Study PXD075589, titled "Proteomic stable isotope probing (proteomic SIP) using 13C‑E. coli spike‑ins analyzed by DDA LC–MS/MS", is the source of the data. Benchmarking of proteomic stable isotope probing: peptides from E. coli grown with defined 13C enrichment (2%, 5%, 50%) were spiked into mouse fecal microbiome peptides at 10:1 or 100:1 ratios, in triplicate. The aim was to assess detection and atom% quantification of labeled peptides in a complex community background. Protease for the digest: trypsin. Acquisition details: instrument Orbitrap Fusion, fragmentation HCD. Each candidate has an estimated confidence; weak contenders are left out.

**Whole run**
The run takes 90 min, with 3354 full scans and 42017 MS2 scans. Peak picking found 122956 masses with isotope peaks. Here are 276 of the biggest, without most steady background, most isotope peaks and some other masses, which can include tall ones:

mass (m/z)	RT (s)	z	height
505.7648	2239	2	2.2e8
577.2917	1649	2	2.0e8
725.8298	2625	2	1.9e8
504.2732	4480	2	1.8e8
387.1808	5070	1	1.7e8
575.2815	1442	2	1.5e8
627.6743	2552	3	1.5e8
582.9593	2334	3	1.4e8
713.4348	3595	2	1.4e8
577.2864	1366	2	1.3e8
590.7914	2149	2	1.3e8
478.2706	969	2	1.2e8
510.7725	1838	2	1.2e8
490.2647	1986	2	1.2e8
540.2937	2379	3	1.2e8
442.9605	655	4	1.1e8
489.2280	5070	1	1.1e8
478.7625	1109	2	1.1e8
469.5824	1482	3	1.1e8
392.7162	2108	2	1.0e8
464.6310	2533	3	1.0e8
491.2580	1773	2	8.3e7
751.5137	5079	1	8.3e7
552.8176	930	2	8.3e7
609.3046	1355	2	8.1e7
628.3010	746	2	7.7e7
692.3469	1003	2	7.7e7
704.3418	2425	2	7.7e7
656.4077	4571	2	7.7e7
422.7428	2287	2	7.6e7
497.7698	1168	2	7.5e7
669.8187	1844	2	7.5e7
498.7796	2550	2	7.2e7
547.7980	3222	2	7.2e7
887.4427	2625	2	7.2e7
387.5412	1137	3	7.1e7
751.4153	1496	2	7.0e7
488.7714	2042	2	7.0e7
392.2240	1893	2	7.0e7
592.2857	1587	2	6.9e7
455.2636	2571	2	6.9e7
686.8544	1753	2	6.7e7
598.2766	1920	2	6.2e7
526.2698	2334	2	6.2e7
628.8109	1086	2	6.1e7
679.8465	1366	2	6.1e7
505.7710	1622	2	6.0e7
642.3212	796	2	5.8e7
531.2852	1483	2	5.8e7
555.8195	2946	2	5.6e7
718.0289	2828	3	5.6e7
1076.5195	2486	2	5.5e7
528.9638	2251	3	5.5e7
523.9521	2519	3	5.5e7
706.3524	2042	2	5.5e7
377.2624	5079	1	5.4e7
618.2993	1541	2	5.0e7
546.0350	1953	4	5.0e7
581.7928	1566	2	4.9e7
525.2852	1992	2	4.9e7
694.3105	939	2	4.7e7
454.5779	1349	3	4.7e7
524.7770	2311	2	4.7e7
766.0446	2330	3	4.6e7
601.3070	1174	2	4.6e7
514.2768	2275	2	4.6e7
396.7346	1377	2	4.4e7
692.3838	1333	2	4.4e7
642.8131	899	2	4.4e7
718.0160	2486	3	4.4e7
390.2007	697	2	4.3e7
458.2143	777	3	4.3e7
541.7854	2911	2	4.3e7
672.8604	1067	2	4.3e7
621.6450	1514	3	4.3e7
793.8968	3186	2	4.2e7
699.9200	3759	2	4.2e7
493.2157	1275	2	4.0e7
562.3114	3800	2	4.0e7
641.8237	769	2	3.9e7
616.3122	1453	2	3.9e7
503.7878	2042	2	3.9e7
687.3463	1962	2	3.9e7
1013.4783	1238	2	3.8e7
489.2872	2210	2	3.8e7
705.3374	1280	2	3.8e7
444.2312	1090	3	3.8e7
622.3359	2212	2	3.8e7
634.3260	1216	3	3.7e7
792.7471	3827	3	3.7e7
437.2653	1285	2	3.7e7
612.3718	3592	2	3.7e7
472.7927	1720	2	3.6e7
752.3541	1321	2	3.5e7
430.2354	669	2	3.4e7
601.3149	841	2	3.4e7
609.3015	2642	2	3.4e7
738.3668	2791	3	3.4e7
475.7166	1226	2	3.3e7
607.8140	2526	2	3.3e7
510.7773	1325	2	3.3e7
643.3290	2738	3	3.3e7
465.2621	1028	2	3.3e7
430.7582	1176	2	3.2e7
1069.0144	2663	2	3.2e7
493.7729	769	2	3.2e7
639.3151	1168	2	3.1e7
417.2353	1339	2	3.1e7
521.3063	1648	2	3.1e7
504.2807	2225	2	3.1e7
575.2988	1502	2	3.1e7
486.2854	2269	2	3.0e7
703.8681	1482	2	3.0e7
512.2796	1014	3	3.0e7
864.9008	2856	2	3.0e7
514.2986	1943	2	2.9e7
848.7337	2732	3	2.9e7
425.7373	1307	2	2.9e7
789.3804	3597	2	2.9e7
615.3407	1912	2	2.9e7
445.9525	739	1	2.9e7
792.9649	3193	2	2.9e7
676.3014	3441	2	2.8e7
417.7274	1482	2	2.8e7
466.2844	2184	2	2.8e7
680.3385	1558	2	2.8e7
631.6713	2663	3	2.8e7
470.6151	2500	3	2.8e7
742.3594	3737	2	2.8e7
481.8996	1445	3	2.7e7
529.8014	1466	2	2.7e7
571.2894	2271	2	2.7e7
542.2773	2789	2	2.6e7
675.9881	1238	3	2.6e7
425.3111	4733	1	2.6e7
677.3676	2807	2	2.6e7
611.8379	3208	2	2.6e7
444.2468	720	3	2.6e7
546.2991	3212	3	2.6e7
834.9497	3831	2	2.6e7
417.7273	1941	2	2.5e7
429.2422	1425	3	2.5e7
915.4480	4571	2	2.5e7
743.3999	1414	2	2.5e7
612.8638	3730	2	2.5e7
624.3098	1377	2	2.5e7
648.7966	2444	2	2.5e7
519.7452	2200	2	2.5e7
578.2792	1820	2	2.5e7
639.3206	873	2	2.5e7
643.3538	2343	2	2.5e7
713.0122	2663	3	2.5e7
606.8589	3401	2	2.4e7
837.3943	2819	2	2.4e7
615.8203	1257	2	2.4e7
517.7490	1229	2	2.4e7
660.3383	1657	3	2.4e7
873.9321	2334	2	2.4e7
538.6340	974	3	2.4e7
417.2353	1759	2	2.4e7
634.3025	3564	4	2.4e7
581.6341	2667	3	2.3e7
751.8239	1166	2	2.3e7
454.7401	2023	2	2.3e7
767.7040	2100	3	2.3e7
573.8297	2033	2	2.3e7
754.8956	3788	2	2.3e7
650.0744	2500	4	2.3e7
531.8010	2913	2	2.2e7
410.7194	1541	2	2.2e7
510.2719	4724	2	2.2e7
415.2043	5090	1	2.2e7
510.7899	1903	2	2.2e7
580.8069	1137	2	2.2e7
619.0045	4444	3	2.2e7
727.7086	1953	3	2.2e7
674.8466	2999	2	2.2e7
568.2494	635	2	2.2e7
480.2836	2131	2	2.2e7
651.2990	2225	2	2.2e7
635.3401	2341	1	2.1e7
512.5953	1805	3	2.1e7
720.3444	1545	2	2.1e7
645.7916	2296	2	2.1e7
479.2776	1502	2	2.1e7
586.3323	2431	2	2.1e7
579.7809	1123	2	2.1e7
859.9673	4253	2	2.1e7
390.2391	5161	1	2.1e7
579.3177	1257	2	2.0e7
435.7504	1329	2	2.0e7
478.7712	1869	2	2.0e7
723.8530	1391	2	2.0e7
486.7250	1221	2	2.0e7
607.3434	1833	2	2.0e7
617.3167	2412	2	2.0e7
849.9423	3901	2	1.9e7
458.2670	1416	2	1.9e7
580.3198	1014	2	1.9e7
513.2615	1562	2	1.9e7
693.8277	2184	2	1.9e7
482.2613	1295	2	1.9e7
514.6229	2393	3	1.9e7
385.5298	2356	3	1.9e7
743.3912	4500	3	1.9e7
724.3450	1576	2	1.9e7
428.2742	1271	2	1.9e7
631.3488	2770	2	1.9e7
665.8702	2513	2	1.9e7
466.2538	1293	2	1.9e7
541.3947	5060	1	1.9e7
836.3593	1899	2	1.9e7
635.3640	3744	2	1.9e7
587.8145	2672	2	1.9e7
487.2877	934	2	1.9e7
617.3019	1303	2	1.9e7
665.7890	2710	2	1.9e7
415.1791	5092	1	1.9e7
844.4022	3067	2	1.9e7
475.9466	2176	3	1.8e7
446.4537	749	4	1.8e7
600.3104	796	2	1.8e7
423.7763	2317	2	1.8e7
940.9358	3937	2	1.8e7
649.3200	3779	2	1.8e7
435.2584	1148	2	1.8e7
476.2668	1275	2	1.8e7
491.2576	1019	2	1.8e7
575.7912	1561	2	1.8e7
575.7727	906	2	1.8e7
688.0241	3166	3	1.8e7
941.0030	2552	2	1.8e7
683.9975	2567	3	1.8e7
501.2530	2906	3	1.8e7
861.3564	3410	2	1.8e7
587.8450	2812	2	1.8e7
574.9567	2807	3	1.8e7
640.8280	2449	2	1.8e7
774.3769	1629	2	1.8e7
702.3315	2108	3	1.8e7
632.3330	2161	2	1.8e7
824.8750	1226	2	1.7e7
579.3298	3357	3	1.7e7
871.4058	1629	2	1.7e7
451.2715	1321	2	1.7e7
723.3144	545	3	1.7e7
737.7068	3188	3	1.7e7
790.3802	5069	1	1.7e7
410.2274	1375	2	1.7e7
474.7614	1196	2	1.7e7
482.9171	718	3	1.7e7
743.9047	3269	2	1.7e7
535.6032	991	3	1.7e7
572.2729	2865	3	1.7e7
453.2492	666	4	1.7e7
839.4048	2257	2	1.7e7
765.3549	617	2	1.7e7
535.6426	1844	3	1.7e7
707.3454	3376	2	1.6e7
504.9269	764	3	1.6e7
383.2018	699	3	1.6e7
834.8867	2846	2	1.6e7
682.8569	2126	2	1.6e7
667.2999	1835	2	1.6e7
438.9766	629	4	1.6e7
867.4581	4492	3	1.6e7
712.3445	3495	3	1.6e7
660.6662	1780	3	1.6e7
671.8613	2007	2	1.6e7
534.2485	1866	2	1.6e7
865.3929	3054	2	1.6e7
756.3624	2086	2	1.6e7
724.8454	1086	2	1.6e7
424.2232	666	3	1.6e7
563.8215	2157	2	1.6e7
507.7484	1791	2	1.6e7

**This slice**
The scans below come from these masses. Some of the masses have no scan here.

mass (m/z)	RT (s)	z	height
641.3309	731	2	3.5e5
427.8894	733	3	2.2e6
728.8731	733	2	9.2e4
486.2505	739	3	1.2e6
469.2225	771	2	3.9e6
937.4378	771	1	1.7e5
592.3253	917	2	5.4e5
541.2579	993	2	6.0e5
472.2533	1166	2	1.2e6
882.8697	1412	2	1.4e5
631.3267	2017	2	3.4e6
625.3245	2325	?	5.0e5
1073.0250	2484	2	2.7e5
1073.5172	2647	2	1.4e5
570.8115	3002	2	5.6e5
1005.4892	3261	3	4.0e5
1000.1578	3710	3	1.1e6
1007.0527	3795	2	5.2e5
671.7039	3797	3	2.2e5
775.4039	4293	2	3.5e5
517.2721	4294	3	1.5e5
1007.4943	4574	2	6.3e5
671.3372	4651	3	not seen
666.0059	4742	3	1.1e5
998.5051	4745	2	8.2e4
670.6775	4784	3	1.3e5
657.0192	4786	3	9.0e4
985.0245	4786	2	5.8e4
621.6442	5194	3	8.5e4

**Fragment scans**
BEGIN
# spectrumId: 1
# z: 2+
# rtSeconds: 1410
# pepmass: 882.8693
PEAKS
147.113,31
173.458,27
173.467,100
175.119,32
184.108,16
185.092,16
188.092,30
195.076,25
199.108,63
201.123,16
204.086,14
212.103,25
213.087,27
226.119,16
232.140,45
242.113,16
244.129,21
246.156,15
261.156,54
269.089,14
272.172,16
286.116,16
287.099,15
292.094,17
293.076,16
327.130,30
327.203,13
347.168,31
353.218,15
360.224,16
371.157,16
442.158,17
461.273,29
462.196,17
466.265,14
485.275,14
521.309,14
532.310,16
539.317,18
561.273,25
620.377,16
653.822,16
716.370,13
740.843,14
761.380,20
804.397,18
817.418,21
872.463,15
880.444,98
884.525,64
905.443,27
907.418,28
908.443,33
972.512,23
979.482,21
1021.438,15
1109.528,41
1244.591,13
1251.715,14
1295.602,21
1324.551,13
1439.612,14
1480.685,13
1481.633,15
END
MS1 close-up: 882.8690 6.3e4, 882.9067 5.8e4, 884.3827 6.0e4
Possible peptides:
1) NPDNDDDAFDNATVNK: very high, 99%
Fragment assignments: 261.16 = y2; 908.44 = y8; 147.11 = y1; 327.13 = b3; 461.27 = y4; 195.08 = b2-NH3; 212.10 = b2; 979.48 = y9; 244.13 = y2-NH3; 761.38 = y7; 442.16 = internal PDND; 184.11 = a2; 360.22 = y3; 532.31 = y5; 1324.55 = y12

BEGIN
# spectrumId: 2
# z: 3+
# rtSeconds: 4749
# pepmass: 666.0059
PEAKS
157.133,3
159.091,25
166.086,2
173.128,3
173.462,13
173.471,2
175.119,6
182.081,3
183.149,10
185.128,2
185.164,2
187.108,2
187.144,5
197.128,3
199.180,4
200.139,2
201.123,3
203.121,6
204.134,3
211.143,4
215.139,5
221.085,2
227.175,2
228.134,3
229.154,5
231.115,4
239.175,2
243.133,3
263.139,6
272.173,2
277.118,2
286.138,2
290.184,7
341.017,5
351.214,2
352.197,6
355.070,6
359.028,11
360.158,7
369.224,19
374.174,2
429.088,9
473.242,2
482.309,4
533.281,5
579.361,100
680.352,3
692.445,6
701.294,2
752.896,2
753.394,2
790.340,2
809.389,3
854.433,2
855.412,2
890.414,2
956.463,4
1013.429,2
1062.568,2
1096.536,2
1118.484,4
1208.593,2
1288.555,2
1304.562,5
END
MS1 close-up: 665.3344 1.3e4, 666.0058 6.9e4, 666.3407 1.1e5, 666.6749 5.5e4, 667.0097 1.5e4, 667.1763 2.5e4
Possible peptides:
1) VMELMDAVDNWIPLPPR: very high, 99%
Fragment assignments: 579.36 = y5; 159.09 = Imm-W; 369.22 = y3; 183.15 = internal IP-CO; 290.18 = y5++; 360.16 = b3; 203.12 = a2; 352.20 = y3-NH3; 175.12 = y1; 692.45 = y6; 1304.56 = b11; 215.14 = internal EL-CO; 482.31 = y4; 211.14 = internal IP; 231.12 = b2; 1118.48 = b10; 243.13 = internal EL; 272.17 = y2; 473.24 = b4; 374.17 = internal MEL; 790.34 = b7; 701.29 = b6-H2O; 351.21 = y3-H2O; 286.14 = internal DAV

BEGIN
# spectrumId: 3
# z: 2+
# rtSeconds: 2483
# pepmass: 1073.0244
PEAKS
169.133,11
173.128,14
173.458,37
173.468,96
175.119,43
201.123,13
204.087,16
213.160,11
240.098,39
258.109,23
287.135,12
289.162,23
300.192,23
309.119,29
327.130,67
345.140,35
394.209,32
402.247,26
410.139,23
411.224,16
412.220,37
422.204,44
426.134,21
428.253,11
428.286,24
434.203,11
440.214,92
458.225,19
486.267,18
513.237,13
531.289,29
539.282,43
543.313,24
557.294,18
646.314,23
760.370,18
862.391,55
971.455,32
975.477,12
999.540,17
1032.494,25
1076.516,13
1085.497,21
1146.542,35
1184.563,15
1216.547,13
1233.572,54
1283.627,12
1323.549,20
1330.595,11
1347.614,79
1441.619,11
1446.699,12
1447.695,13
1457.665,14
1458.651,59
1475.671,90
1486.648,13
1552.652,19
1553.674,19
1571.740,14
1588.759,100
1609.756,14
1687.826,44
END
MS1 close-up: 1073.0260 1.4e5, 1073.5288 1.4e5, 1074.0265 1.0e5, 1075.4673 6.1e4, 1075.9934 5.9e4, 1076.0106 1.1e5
Possible peptides:
1) EQSIVIQNSNGLSEDEINR: very high, 99%
Fragment assignments: 1588.76 = y14; 440.21 = b4-H2O; 1475.67 = y13; 1347.61 = y12; 327.13 = b3-H2O; 1458.65 = y13-NH3; 862.39 = y7; 1233.57 = y11; 1687.83 = y15; 539.28 = b5-H2O; 175.12 = y1; 240.10 = b2-H2O; 1146.54 = y10; 345.14 = b3; 531.29 = y4; 402.25 = y3; 1032.49 = y9; 300.19 = internal SIV; 646.31 = y5; 258.11 = b2; 289.16 = y2; 458.23 = b4; 557.29 = b5; 1571.74 = y14-NH3; 173.13 = internal SI-CO; 1457.67 = y13-H2O; 201.12 = internal SI; 1216.55 = y11-NH3; 975.48 = y8; 428.25 = internal QSIV; 213.16 = internal IV; 1330.60 = y12-NH3

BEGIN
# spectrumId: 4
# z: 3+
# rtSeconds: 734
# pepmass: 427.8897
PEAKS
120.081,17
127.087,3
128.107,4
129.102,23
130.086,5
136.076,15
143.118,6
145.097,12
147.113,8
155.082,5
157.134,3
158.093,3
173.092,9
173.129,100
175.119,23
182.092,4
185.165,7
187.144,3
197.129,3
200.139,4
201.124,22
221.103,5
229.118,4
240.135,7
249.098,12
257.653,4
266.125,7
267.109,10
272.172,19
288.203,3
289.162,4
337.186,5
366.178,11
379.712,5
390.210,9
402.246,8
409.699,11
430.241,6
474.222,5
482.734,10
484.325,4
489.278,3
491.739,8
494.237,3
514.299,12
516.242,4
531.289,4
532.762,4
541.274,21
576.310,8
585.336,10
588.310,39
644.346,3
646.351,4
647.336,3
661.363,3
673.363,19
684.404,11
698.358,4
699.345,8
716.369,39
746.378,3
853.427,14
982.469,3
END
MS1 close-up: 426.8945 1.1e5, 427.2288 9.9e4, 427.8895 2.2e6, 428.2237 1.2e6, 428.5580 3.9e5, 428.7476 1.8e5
Possible peptides:
1) SLVEHQGENLR: very high, 99%
Fragment assignments: 173.13 = a2; 716.37 = y6; 588.31 = y5; 175.12 = y1; 201.12 = b2; 541.27 = y9++; 853.43 = y7; 249.10 = internal EH-H2O; 366.18 = internal VEH; 482.73 = y8-H2O++; 267.11 = internal EH; 699.35 = y6-NH3; 402.25 = y3; 491.74 = y8++; 266.13 = internal HQ; 698.36 = y6-H2O; 229.12 = internal VE; 531.29 = y4; 532.76 = y9-NH3++; 982.47 = y8; 158.09 = y1-NH3; 494.24 = internal VEHQ; 288.20 = y2

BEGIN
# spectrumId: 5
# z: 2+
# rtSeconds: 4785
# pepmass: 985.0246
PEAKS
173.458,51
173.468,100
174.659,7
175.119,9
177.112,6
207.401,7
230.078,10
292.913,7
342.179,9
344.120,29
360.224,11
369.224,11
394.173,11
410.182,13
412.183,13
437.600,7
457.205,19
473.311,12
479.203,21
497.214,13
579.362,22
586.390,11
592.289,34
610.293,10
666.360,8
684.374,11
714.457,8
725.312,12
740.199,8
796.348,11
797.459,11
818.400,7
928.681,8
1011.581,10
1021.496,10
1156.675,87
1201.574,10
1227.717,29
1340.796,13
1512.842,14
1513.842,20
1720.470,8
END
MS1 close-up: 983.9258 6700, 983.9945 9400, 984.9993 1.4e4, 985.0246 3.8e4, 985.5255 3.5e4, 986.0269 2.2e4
Possible peptides:
1) DGGNLGDLAPTMLQLLNVK: very high, 99%
Fragment assignments: 1156.68 = y10; 1227.72 = y11; 344.12 = b4; 1513.84 = y14 13C; 457.21 = b5; 1512.84 = y14; 1340.80 = y12; 725.31 = b8-NH3; 473.31 = y4; 684.37 = internal PTMLQL; 796.35 = b9-NH3; 586.39 = y5; 360.22 = y3; 230.08 = b3; 342.18 = internal GGNL; 714.46 = y6

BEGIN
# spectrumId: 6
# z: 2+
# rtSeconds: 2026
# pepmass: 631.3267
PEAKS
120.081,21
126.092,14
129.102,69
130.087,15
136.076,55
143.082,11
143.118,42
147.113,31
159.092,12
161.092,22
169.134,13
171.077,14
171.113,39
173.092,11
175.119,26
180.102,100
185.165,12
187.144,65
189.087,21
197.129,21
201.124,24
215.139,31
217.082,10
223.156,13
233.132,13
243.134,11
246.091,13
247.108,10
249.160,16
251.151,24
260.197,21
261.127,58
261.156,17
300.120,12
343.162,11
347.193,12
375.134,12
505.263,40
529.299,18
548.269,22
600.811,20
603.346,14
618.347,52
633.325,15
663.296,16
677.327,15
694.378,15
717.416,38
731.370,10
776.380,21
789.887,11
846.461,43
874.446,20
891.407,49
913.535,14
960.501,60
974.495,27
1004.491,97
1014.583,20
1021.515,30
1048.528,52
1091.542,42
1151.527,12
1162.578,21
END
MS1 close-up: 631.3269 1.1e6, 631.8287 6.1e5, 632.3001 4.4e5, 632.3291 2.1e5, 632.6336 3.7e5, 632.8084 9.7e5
Possible peptides:
1) VAMNEVLGTAEK: very high, 99%
Fragment assignments: 129.10 = y1-H2O; 960.50 = y9; 618.35 = y6; 846.46 = y8; 1091.54 = y10; 143.12 = a2; 505.26 = y5; 171.11 = b2; 717.42 = y7; 147.11 = y1; 1162.58 = y11; 130.09 = y1-NH3; 347.19 = y3; 375.13 = internal MNE; 343.16 = internal NEV

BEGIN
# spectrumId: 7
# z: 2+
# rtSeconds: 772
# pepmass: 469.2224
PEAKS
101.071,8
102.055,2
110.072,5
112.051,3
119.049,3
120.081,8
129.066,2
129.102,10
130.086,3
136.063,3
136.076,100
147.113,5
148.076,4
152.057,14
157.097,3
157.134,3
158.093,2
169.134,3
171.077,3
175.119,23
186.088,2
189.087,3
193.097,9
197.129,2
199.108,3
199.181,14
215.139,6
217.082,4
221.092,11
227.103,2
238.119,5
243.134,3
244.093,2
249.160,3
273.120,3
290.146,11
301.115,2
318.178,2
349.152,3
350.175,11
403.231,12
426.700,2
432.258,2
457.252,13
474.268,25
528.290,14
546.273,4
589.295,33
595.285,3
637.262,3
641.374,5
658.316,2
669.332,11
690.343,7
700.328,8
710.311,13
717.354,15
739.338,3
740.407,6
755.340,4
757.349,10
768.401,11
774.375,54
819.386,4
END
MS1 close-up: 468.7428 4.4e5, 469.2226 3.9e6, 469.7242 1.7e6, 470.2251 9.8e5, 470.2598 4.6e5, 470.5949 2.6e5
Possible peptides:
1) YGQDALDR: very high, 99%
Fragment assignments: 136.08 = Imm-Y; 774.38 = y7; 589.30 = y5; 474.27 = y4; 175.12 = y1; 717.35 = y6; 403.23 = y3; 350.18 = y6-H2O++; 290.15 = y2; 221.09 = b2; 757.35 = y7-NH3; 193.10 = a2; 101.07 = Imm-Q; 700.33 = y6-NH3; 349.15 = b3; 273.12 = y2-NH3; 158.09 = y1-NH3; 186.09 = internal GQ; 301.12 = internal GQD; 244.09 = internal QD

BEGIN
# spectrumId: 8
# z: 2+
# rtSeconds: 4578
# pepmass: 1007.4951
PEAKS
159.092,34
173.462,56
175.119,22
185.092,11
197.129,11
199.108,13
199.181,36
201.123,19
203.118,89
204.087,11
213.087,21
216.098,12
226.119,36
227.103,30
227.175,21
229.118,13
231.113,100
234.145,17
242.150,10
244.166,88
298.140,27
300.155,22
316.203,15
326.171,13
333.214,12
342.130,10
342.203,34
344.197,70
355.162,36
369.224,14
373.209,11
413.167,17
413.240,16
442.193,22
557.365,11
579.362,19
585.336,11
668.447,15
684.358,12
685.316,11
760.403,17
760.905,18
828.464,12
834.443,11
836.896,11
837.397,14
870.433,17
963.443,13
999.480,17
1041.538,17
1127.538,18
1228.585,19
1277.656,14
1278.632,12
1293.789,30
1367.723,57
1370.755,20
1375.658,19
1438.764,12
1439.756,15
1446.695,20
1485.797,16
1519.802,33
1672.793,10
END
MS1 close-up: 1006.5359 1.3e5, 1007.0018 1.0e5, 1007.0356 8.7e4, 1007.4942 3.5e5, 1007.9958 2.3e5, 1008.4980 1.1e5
Possible peptides: none found

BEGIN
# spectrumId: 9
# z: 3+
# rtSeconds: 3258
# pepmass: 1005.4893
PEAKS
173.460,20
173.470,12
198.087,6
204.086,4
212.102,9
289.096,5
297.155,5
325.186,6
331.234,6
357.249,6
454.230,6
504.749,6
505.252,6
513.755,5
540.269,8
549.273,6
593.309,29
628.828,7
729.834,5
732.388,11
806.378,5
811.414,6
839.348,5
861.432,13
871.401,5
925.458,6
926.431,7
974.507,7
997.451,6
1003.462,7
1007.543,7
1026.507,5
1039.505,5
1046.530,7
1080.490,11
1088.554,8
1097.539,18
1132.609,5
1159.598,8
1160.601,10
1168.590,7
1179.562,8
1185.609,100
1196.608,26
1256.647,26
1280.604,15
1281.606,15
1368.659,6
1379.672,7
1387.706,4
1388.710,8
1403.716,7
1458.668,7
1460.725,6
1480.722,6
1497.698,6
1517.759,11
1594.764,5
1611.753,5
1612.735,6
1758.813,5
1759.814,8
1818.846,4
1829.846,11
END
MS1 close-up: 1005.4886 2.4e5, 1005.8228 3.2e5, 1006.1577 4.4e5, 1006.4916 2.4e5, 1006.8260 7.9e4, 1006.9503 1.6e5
Possible peptides:
1) SVLHGM[+15.9949]GLNTAVGDEGGFAPNLESNEAAIK: very high, 98%
Fragment assignments: 1185.61 = y11; 593.31 = y11++; 1256.65 = y12; 1196.61 = b12; 1097.54 = b11; 1280.60 = y26-H2O++; 861.43 = y8; 1517.76 = y15; 1829.85 = b19; 732.39 = y7; 212.10 = internal PN; 1088.55 = y10; 1759.81 = b18 13C; 540.27 = b11-H2O++; 628.83 = y12++; 1168.59 = y11-NH3; 1403.72 = y13; 974.51 = y9; 325.19 = internal PNL; 1460.73 = y14; 505.25 = b10-H2O++ 13C; 925.46 = b9; 1497.70 = b15; 549.27 = b11++; 331.23 = y3; 504.75 = b10-H2O++; 811.41 = b8; 1368.66 = b14; 454.23 = b9-H2O++; 806.38 = b17++; 513.76 = b10++; 1132.61 = b12-CH4SO; 1026.51 = b10; 1611.75 = b17; 1758.81 = b18; 871.40 = b18-NH3++; 1818.85 = y18

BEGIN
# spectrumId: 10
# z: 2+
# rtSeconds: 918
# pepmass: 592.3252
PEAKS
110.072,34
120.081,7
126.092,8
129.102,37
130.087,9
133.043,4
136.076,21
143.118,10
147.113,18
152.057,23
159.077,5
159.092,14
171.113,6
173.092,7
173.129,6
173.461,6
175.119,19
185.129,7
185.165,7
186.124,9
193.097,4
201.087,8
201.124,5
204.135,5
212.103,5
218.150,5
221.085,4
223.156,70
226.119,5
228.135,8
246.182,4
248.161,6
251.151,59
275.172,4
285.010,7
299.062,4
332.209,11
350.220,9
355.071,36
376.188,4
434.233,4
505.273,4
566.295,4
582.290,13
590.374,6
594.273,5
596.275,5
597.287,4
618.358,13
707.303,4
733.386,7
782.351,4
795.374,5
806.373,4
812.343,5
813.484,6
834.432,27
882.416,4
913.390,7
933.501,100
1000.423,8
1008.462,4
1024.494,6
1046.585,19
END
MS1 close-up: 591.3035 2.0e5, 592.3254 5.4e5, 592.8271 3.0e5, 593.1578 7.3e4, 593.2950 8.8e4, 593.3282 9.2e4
Possible peptides:
1) HIVTDIAGTTR: very high, 99%
Fragment assignments: 933.50 = y9; 223.16 = a2; 251.15 = b2; 110.07 = Imm-H; 834.43 = y8; 1046.59 = y10; 175.12 = y1; 618.36 = y6; 332.21 = b3-H2O; 350.22 = b3; 185.13 = internal IA; 733.39 = y7; 173.13 = internal VT-CO; 201.12 = internal VT; 159.08 = internal GT; 505.27 = y5; 566.30 = b5; 434.23 = y4

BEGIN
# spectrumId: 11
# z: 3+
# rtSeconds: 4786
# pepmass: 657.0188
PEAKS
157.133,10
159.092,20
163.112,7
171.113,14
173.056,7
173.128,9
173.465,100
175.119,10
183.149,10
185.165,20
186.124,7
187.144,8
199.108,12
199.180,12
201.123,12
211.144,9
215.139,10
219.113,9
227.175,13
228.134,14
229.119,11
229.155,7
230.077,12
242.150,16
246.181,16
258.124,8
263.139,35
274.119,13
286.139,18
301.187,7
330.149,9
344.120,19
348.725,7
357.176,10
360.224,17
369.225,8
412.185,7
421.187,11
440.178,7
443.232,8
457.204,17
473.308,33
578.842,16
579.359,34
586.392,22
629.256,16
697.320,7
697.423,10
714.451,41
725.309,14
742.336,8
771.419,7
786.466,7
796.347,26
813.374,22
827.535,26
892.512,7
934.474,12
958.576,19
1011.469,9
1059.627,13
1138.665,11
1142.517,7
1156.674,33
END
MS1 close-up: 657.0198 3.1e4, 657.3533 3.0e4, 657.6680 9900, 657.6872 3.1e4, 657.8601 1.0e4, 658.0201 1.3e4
The same neutral mass as scan 5, at another charge and at about the same time. Recurring here: scan 5's b3, b4, b5, y3, y4, y5, y6 and y10.
Possible peptides:
1) DGGNLGDLAPTMLQLLNVK: very high, 99%
Fragment assignments: 714.45 = y6; 1156.67 = y10; 473.31 = y4; 827.54 = y7; 796.35 = b9-NH3; 813.37 = b9; 586.39 = y5; 958.58 = y8; 344.12 = b4; 286.14 = internal LGD; 457.20 = b5; 360.22 = y3; 578.84 = y10++; 246.18 = y2; 629.26 = b7; 242.15 = internal LQ; 725.31 = b8-NH3; 171.11 = internal LG; 228.13 = internal NL; 1059.63 = y9; 227.18 = internal LL; 230.08 = b3; 199.18 = internal LL-CO; 201.12 = internal DL-CO; 199.11 = internal PT; 1138.67 = y10-H2O; 229.12 = internal DL; 697.42 = y6-NH3; 357.18 = internal GDLA; 330.15 = internal PTM; 1011.47 = b11; 742.34 = b8; 443.23 = internal PTML; 229.16 = y2-NH3; 173.06 = b2; 440.18 = b5-NH3; 1142.52 = b12

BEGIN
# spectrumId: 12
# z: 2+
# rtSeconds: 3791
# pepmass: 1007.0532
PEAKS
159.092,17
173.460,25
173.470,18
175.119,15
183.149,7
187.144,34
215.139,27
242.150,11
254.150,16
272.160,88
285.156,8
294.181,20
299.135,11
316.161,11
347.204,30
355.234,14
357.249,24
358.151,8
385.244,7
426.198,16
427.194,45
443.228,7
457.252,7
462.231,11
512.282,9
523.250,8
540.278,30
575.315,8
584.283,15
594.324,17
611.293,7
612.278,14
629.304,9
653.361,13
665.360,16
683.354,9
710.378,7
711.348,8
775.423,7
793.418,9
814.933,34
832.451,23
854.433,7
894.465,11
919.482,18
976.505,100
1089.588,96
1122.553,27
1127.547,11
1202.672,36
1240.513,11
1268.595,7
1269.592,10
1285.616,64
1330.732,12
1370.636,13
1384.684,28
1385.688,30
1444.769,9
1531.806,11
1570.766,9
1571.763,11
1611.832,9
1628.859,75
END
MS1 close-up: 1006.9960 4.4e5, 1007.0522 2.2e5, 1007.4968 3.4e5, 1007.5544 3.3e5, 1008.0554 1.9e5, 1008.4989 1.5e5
Possible peptides:
1) TLGLPSNQIIGSGTVLDTAR: very high, 99%
Fragment assignments: 976.51 = y10; 1089.59 = y11; 272.16 = b3; 1628.86 = y16; 427.19 = internal PSNQ; 1202.67 = y12; 187.14 = a2; 814.93 = y16++; 347.20 = y3; 540.28 = internal PSNQI; 215.14 = b2; 357.25 = a4; 832.45 = y8; 919.48 = y9; 665.36 = b7-H2O; 254.15 = b3-H2O; 175.12 = y1; 355.23 = internal QII; 653.36 = internal PSNQII; 1330.73 = y13; 1531.81 = y15; 462.23 = y4; 242.15 = internal QI; 299.14 = internal PSN; 1444.77 = y14; 793.42 = b8-H2O; 1611.83 = y16-NH3; 575.32 = y5; 443.23 = internal SNQI; 385.24 = b4

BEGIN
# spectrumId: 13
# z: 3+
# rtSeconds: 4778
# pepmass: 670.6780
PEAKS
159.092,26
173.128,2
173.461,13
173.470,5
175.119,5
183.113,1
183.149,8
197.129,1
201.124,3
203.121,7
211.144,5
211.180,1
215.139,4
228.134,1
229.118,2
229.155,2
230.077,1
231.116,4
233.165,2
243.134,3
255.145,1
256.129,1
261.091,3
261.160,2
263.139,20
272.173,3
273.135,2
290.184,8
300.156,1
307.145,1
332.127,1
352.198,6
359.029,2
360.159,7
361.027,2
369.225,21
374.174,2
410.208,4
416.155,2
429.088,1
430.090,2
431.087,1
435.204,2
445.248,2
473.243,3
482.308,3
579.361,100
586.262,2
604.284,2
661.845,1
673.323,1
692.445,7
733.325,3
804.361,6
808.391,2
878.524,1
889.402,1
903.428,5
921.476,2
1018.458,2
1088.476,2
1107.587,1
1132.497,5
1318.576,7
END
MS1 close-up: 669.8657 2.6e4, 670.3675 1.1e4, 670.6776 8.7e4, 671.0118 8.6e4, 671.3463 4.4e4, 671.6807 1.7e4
Possible peptides: unassigned

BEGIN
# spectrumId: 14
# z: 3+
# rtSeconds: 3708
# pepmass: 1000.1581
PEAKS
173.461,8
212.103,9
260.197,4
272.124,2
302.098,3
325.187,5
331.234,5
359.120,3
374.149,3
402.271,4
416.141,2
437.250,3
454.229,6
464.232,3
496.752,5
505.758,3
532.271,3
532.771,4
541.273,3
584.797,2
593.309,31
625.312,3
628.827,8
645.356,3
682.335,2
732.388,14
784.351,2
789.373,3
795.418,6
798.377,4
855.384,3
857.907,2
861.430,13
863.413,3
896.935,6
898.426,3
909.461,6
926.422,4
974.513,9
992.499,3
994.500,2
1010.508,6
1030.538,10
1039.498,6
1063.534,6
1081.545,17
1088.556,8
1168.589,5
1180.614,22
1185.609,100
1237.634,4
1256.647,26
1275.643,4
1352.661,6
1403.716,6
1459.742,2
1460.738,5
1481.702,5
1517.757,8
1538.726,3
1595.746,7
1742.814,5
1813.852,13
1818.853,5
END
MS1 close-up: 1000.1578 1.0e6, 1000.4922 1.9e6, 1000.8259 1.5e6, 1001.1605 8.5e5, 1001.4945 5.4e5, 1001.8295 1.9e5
Relative to scan 9, the neutral mass is about 15.99 Da lighter. Shared peaks include that scan's y11, y11++, y12, y12++, y13, y14, y15 and y18. Shifted by that mass, divided by the ion's charge: scan 9's b8 to 795.42, b9 to 909.46, b10 to 1010.51, b10++ to 505.76, b11 to 1081.55.
Possible peptides:
1) SVLHGMGLNTAVGDEGGFAPNLESNEAAIK: very high, 99%
Fragment assignments: 1185.61 = y11; 593.31 = y11++; 1256.65 = y12; 1180.61 = b12; 1081.55 = b11; 732.39 = y7; 1813.85 = b19; 861.43 = y8; 974.51 = y9; 212.10 = internal PN; 628.83 = y12++; 1517.76 = y15; 1088.56 = y10; 1595.75 = b17; 1352.66 = b14; 1010.51 = b10; 1063.53 = b11-H2O; 1403.72 = y13; 795.42 = b8; 909.46 = b9; 454.23 = internal PNLE; 1742.81 = b18; 1168.59 = y11-NH3; 496.75 = b10-H2O++; 1460.74 = y14; 1481.70 = b15; 325.19 = internal PNL; 1818.85 = y18; 331.23 = y3; 402.27 = y4; 798.38 = b17++; 532.77 = b11-H2O++ 13C; 1237.63 = b13; 260.20 = y2; 625.31 = b6; 992.50 = b10-H2O; 789.37 = b17-H2O++; 532.27 = b11-H2O++; 898.43 = b19-H2O++; 1538.73 = b16; 541.27 = b11++; 505.76 = b10++; 645.36 = y6; 437.25 = b4; 302.10 = internal GDE; 359.12 = internal GDEG; 584.80 = y11-NH3++; 272.12 = internal VGD; 682.34 = b7

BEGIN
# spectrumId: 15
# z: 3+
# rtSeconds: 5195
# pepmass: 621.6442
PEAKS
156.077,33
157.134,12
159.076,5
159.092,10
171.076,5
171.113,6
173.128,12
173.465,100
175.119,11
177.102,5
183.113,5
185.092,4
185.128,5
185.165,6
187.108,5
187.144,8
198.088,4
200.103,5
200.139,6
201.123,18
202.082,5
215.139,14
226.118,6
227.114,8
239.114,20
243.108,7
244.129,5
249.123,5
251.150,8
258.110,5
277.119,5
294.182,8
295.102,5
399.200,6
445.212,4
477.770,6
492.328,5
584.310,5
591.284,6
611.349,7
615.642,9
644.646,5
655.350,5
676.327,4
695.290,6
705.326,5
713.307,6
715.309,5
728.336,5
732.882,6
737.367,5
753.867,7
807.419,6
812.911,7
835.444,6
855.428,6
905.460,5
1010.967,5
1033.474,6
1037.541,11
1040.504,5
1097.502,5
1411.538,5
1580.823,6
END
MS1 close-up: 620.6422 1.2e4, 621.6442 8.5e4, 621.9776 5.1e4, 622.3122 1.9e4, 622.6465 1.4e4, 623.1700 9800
Possible peptides:
1) HTC[+57.0215]GGSLITTSHVLTAAH: very high, 99%
Fragment assignments: 156.08 = y1; 239.11 = b2; 1037.54 = y10; 615.64 = prec-H2O+++; 227.11 = y2; 611.35 = y6; 812.91 = y16++; 835.44 = y8; 399.20 = y4; 713.31 = b7; 226.12 = internal TAA-H2O; 695.29 = b7-H2O; 244.13 = internal TAA; 200.10 = y4++; 1097.50 = b11-H2O; 202.08 = internal GGS; 676.33 = b13++

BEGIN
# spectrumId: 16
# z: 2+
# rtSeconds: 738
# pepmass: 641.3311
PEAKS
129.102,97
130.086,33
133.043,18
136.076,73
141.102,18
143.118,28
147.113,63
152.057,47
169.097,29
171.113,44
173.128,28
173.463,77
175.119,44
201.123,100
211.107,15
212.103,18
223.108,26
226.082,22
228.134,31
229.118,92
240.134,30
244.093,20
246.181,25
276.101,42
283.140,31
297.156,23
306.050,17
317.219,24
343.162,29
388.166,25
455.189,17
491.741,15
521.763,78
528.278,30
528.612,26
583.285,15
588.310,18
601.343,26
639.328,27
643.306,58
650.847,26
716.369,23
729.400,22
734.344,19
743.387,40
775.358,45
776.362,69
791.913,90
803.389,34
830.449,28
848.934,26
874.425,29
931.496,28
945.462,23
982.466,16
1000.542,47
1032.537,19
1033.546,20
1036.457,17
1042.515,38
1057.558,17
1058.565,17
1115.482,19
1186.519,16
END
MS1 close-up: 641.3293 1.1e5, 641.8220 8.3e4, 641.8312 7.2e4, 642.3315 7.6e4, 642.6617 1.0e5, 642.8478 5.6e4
The same neutral mass as scan 4, at another charge and at about the same time. Shared peaks include scan 4's b2, y1, y5, y6, y8 and y8++.
Possible peptides:
1) SLVEHQGENLR: moderate, 75%
Fragment assignments: 201.12 = b2; 175.12 = y1; 173.13 = a2; 716.37 = y6; 734.34 = b7-NH3; 588.31 = y5; 982.47 = y8; 491.74 = y8++

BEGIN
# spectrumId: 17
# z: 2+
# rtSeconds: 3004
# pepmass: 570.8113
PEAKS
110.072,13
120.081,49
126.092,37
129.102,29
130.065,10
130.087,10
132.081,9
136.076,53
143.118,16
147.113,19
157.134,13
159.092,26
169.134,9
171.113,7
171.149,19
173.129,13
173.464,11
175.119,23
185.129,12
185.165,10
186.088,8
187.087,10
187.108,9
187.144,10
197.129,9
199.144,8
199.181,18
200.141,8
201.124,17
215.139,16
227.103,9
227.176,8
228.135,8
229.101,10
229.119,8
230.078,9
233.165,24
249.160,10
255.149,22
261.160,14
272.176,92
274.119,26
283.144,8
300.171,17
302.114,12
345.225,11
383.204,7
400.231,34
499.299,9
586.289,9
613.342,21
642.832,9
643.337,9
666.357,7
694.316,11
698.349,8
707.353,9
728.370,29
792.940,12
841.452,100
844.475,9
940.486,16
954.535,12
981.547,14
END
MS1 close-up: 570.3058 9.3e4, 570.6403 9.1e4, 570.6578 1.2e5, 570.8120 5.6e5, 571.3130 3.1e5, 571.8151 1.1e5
Possible peptides:
1) WLLDNVPGAR: low, 50%
2) WILDNVPGAR: low, 50%
Fragment assignments, taking the likeliest candidate: 841.45 = y8; 272.18 = a2; 400.23 = y4; 728.37 = y7; 159.09 = Imm-W; 175.12 = y1; 613.34 = y6; 300.17 = b2; 954.54 = y9; 499.30 = y5; 383.20 = y4-NH3

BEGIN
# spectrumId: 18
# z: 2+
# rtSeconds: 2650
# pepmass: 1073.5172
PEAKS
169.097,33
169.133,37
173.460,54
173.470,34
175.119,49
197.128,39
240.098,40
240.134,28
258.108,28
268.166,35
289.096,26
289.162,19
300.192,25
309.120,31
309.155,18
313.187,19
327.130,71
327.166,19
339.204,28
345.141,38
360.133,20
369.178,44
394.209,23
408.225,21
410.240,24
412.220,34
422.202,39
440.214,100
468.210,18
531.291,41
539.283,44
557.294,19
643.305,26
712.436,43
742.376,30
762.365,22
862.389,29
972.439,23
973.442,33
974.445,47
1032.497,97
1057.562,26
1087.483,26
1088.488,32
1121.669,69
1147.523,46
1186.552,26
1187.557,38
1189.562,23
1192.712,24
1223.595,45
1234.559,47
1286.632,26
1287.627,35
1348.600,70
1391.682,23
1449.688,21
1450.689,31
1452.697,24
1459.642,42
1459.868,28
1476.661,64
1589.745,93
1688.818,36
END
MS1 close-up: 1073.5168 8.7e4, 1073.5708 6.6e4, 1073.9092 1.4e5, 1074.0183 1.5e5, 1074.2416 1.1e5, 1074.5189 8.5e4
Against scan 3, the neutral mass is about 0.99 Da heavier. Recurring here: scan 3's b2, b3, b5, y1, y2, y4, y7 and y9. Moved by the same mass: that scan's y10 to 1147.52, y11 to 1234.56, y12 to 1348.60, y13 to 1476.66, y14 to 1589.75.
Possible peptides:
1) EQSIVIQNSN[+0.9840]GLSEDEINR: very high, 99%
Fragment assignments: 440.21 = b4-H2O; 1032.50 = y9; 1589.75 = y14; 327.13 = b3-H2O; 1348.60 = y12; 1476.66 = y13; 175.12 = y1; 1234.56 = y11; 1147.52 = y10; 539.28 = b5-H2O; 1459.64 = y13-NH3; 531.29 = y4; 240.10 = b2-H2O; 345.14 = b3; 1688.82 = y15; 862.39 = y7; 258.11 = b2; 300.19 = internal SIV; 557.29 = b5; 289.16 = y2

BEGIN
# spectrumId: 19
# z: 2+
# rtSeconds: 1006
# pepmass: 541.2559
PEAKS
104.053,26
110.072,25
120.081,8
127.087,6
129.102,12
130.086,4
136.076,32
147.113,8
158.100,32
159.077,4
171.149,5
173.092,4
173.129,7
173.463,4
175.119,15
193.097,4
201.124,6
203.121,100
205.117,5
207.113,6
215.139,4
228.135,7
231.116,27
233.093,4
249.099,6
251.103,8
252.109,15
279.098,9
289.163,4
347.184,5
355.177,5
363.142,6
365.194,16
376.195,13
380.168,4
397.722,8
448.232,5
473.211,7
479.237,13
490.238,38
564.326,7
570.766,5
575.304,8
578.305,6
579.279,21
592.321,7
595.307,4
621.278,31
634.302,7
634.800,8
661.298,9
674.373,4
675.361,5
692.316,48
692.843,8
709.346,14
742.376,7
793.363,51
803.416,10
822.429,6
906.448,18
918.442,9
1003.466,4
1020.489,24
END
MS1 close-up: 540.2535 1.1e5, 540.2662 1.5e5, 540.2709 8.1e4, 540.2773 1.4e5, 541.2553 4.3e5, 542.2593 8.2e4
Possible peptides: none found

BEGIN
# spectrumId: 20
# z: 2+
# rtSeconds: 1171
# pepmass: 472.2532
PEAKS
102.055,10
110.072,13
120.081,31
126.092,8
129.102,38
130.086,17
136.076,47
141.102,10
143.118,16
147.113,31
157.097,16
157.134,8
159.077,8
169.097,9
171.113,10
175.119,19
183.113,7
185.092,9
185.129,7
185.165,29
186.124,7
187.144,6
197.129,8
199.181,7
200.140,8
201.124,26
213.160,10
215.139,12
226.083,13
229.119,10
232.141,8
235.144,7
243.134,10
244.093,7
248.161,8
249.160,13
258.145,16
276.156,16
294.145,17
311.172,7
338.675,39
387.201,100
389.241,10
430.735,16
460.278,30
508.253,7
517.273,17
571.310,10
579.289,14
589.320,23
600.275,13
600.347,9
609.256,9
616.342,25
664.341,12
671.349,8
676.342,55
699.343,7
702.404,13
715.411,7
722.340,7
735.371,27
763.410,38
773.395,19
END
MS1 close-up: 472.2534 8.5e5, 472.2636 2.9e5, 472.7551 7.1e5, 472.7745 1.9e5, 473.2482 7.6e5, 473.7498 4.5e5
Possible peptides:
1) VAPPAFEGR: very high, 99%
Fragment assignments: 387.20 = y7++; 676.34 = y6; 338.68 = y6++; 120.08 = Imm-F; 773.40 = y7; 175.12 = y1; 143.12 = a2; 579.29 = y5; 102.06 = Imm-E; 171.11 = b2; 232.14 = y2; 508.25 = y4

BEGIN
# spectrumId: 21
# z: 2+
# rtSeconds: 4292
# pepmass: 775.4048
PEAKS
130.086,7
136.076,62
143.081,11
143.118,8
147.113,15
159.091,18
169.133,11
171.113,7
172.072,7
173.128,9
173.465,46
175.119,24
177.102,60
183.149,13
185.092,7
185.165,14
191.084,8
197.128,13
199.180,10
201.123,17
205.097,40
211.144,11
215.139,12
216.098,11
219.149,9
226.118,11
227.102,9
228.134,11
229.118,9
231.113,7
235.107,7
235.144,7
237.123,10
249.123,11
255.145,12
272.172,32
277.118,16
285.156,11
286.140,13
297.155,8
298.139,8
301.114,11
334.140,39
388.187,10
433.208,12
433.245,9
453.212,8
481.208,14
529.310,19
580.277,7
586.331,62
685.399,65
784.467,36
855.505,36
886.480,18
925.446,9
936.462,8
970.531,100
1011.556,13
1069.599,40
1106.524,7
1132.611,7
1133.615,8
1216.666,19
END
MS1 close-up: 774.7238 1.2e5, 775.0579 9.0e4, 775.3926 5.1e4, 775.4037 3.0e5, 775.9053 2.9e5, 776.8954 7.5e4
Possible peptides:
1) GFEFVDAVVGGTVPR: very high, 99%
Fragment assignments: 970.53 = y10; 685.40 = y7; 586.33 = y6; 177.10 = a2; 205.10 = b2; 1069.60 = y11; 334.14 = b3; 855.51 = y9; 784.47 = y8; 272.17 = y2; 175.12 = y1; 1216.67 = y12; 529.31 = y5; 201.12 = internal TV; 277.12 = internal FE; 481.21 = b4; 286.14 = internal VDA; 197.13 = internal VP; 433.21 = internal FVDA; 255.15 = y2-NH3; 249.12 = internal FE-CO; 169.13 = internal VP-CO; 216.10 = internal GGT; 173.13 = internal TV-CO; 143.12 = internal AV-CO; 453.21 = a4; 580.28 = b5; 171.11 = internal AV

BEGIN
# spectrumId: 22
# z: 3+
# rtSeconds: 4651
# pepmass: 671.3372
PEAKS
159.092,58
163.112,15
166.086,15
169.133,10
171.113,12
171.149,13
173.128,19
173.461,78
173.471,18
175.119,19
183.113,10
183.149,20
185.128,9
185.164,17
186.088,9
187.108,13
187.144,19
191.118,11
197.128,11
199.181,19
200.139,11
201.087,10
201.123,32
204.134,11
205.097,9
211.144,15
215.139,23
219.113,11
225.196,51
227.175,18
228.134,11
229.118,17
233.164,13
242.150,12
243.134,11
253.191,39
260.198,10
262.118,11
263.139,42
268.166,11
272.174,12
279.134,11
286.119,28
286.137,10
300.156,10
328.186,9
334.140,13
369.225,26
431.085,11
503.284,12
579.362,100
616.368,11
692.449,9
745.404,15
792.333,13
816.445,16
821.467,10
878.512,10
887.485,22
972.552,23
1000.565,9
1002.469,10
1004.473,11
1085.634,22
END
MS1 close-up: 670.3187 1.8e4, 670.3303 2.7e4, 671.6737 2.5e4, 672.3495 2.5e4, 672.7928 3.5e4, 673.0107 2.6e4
Possible peptides:
1) VMELM[+15.9949]DAVDNWIPLPPR: low, 50%
2) VM[+15.9949]ELMDAVDNWIPLPPR: low, 40%
Fragment assignments, taking the likeliest candidate: 579.36 = y5; 159.09 = Imm-W; 369.23 = y3; 175.12 = y1; 272.17 = y2; 878.51 = y7; 692.45 = y6

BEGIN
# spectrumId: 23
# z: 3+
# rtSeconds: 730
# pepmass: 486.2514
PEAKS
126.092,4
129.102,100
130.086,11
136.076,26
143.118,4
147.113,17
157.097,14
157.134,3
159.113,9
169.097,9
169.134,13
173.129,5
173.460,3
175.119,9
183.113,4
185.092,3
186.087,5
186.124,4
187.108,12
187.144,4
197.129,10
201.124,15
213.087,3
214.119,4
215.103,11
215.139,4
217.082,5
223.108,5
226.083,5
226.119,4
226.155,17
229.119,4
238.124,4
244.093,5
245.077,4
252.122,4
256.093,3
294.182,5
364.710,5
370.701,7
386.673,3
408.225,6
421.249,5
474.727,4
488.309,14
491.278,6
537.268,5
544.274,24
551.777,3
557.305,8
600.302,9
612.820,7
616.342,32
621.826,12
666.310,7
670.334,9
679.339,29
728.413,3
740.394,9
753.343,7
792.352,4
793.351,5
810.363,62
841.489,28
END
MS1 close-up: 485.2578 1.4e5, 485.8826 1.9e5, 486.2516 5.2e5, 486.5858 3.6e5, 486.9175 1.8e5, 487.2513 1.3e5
Possible peptides:
1) VDENGTPKPSSLGR: high, 90%
Fragment assignments: 616.34 = y6; 679.34 = y13++; 841.49 = y8; 187.11 = a2; 621.83 = y12++; 215.10 = b2; 175.12 = y1; 670.33 = y13-H2O++; 557.31 = y11++; 612.82 = y12-H2O++; 491.28 = y10-H2O++; 421.25 = y8++

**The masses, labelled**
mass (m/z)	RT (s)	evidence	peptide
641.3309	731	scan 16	SLVEHQGENLR (uncertain)
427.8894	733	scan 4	SLVEHQGENLR
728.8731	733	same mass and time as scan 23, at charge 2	VDENGTPKPSSLGR
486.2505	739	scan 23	VDENGTPKPSSLGR
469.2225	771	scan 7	YGQDALDR
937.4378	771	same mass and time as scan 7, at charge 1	YGQDALDR
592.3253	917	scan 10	HIVTDIAGTTR
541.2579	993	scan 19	no label
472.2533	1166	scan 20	VAPPAFEGR
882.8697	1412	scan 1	NPDNDDDAFDNATVNK
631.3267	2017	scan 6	VAMNEVLGTAEK
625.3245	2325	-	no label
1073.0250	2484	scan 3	EQSIVIQNSNGLSEDEINR
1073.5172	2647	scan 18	EQSIVIQNSN[+0.9840]GLSEDEINR
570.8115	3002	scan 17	WLLDNVPGAR (I or L uncertain)
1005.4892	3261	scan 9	SVLHGM[+15.9949]GLNTAVGDEGGFAPNLESNEAAIK
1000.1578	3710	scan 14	SVLHGMGLNTAVGDEGGFAPNLESNEAAIK
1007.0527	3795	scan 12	TLGLPSNQIIGSGTVLDTAR
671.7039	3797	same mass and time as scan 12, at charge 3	TLGLPSNQIIGSGTVLDTAR
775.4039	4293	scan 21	GFEFVDAVVGGTVPR
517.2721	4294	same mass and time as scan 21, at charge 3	GFEFVDAVVGGTVPR
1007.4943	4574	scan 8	no label
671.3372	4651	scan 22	VMELM[+15.9949]DAVDNWIPLPPR (site uncertain)
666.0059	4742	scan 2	VMELMDAVDNWIPLPPR
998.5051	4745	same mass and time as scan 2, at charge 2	VMELMDAVDNWIPLPPR
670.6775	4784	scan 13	no label
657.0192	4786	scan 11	DGGNLGDLAPTMLQLLNVK
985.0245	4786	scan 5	DGGNLGDLAPTMLQLLNVK
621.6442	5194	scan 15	HTC[+57.0215]GGSLITTSHVLTAAH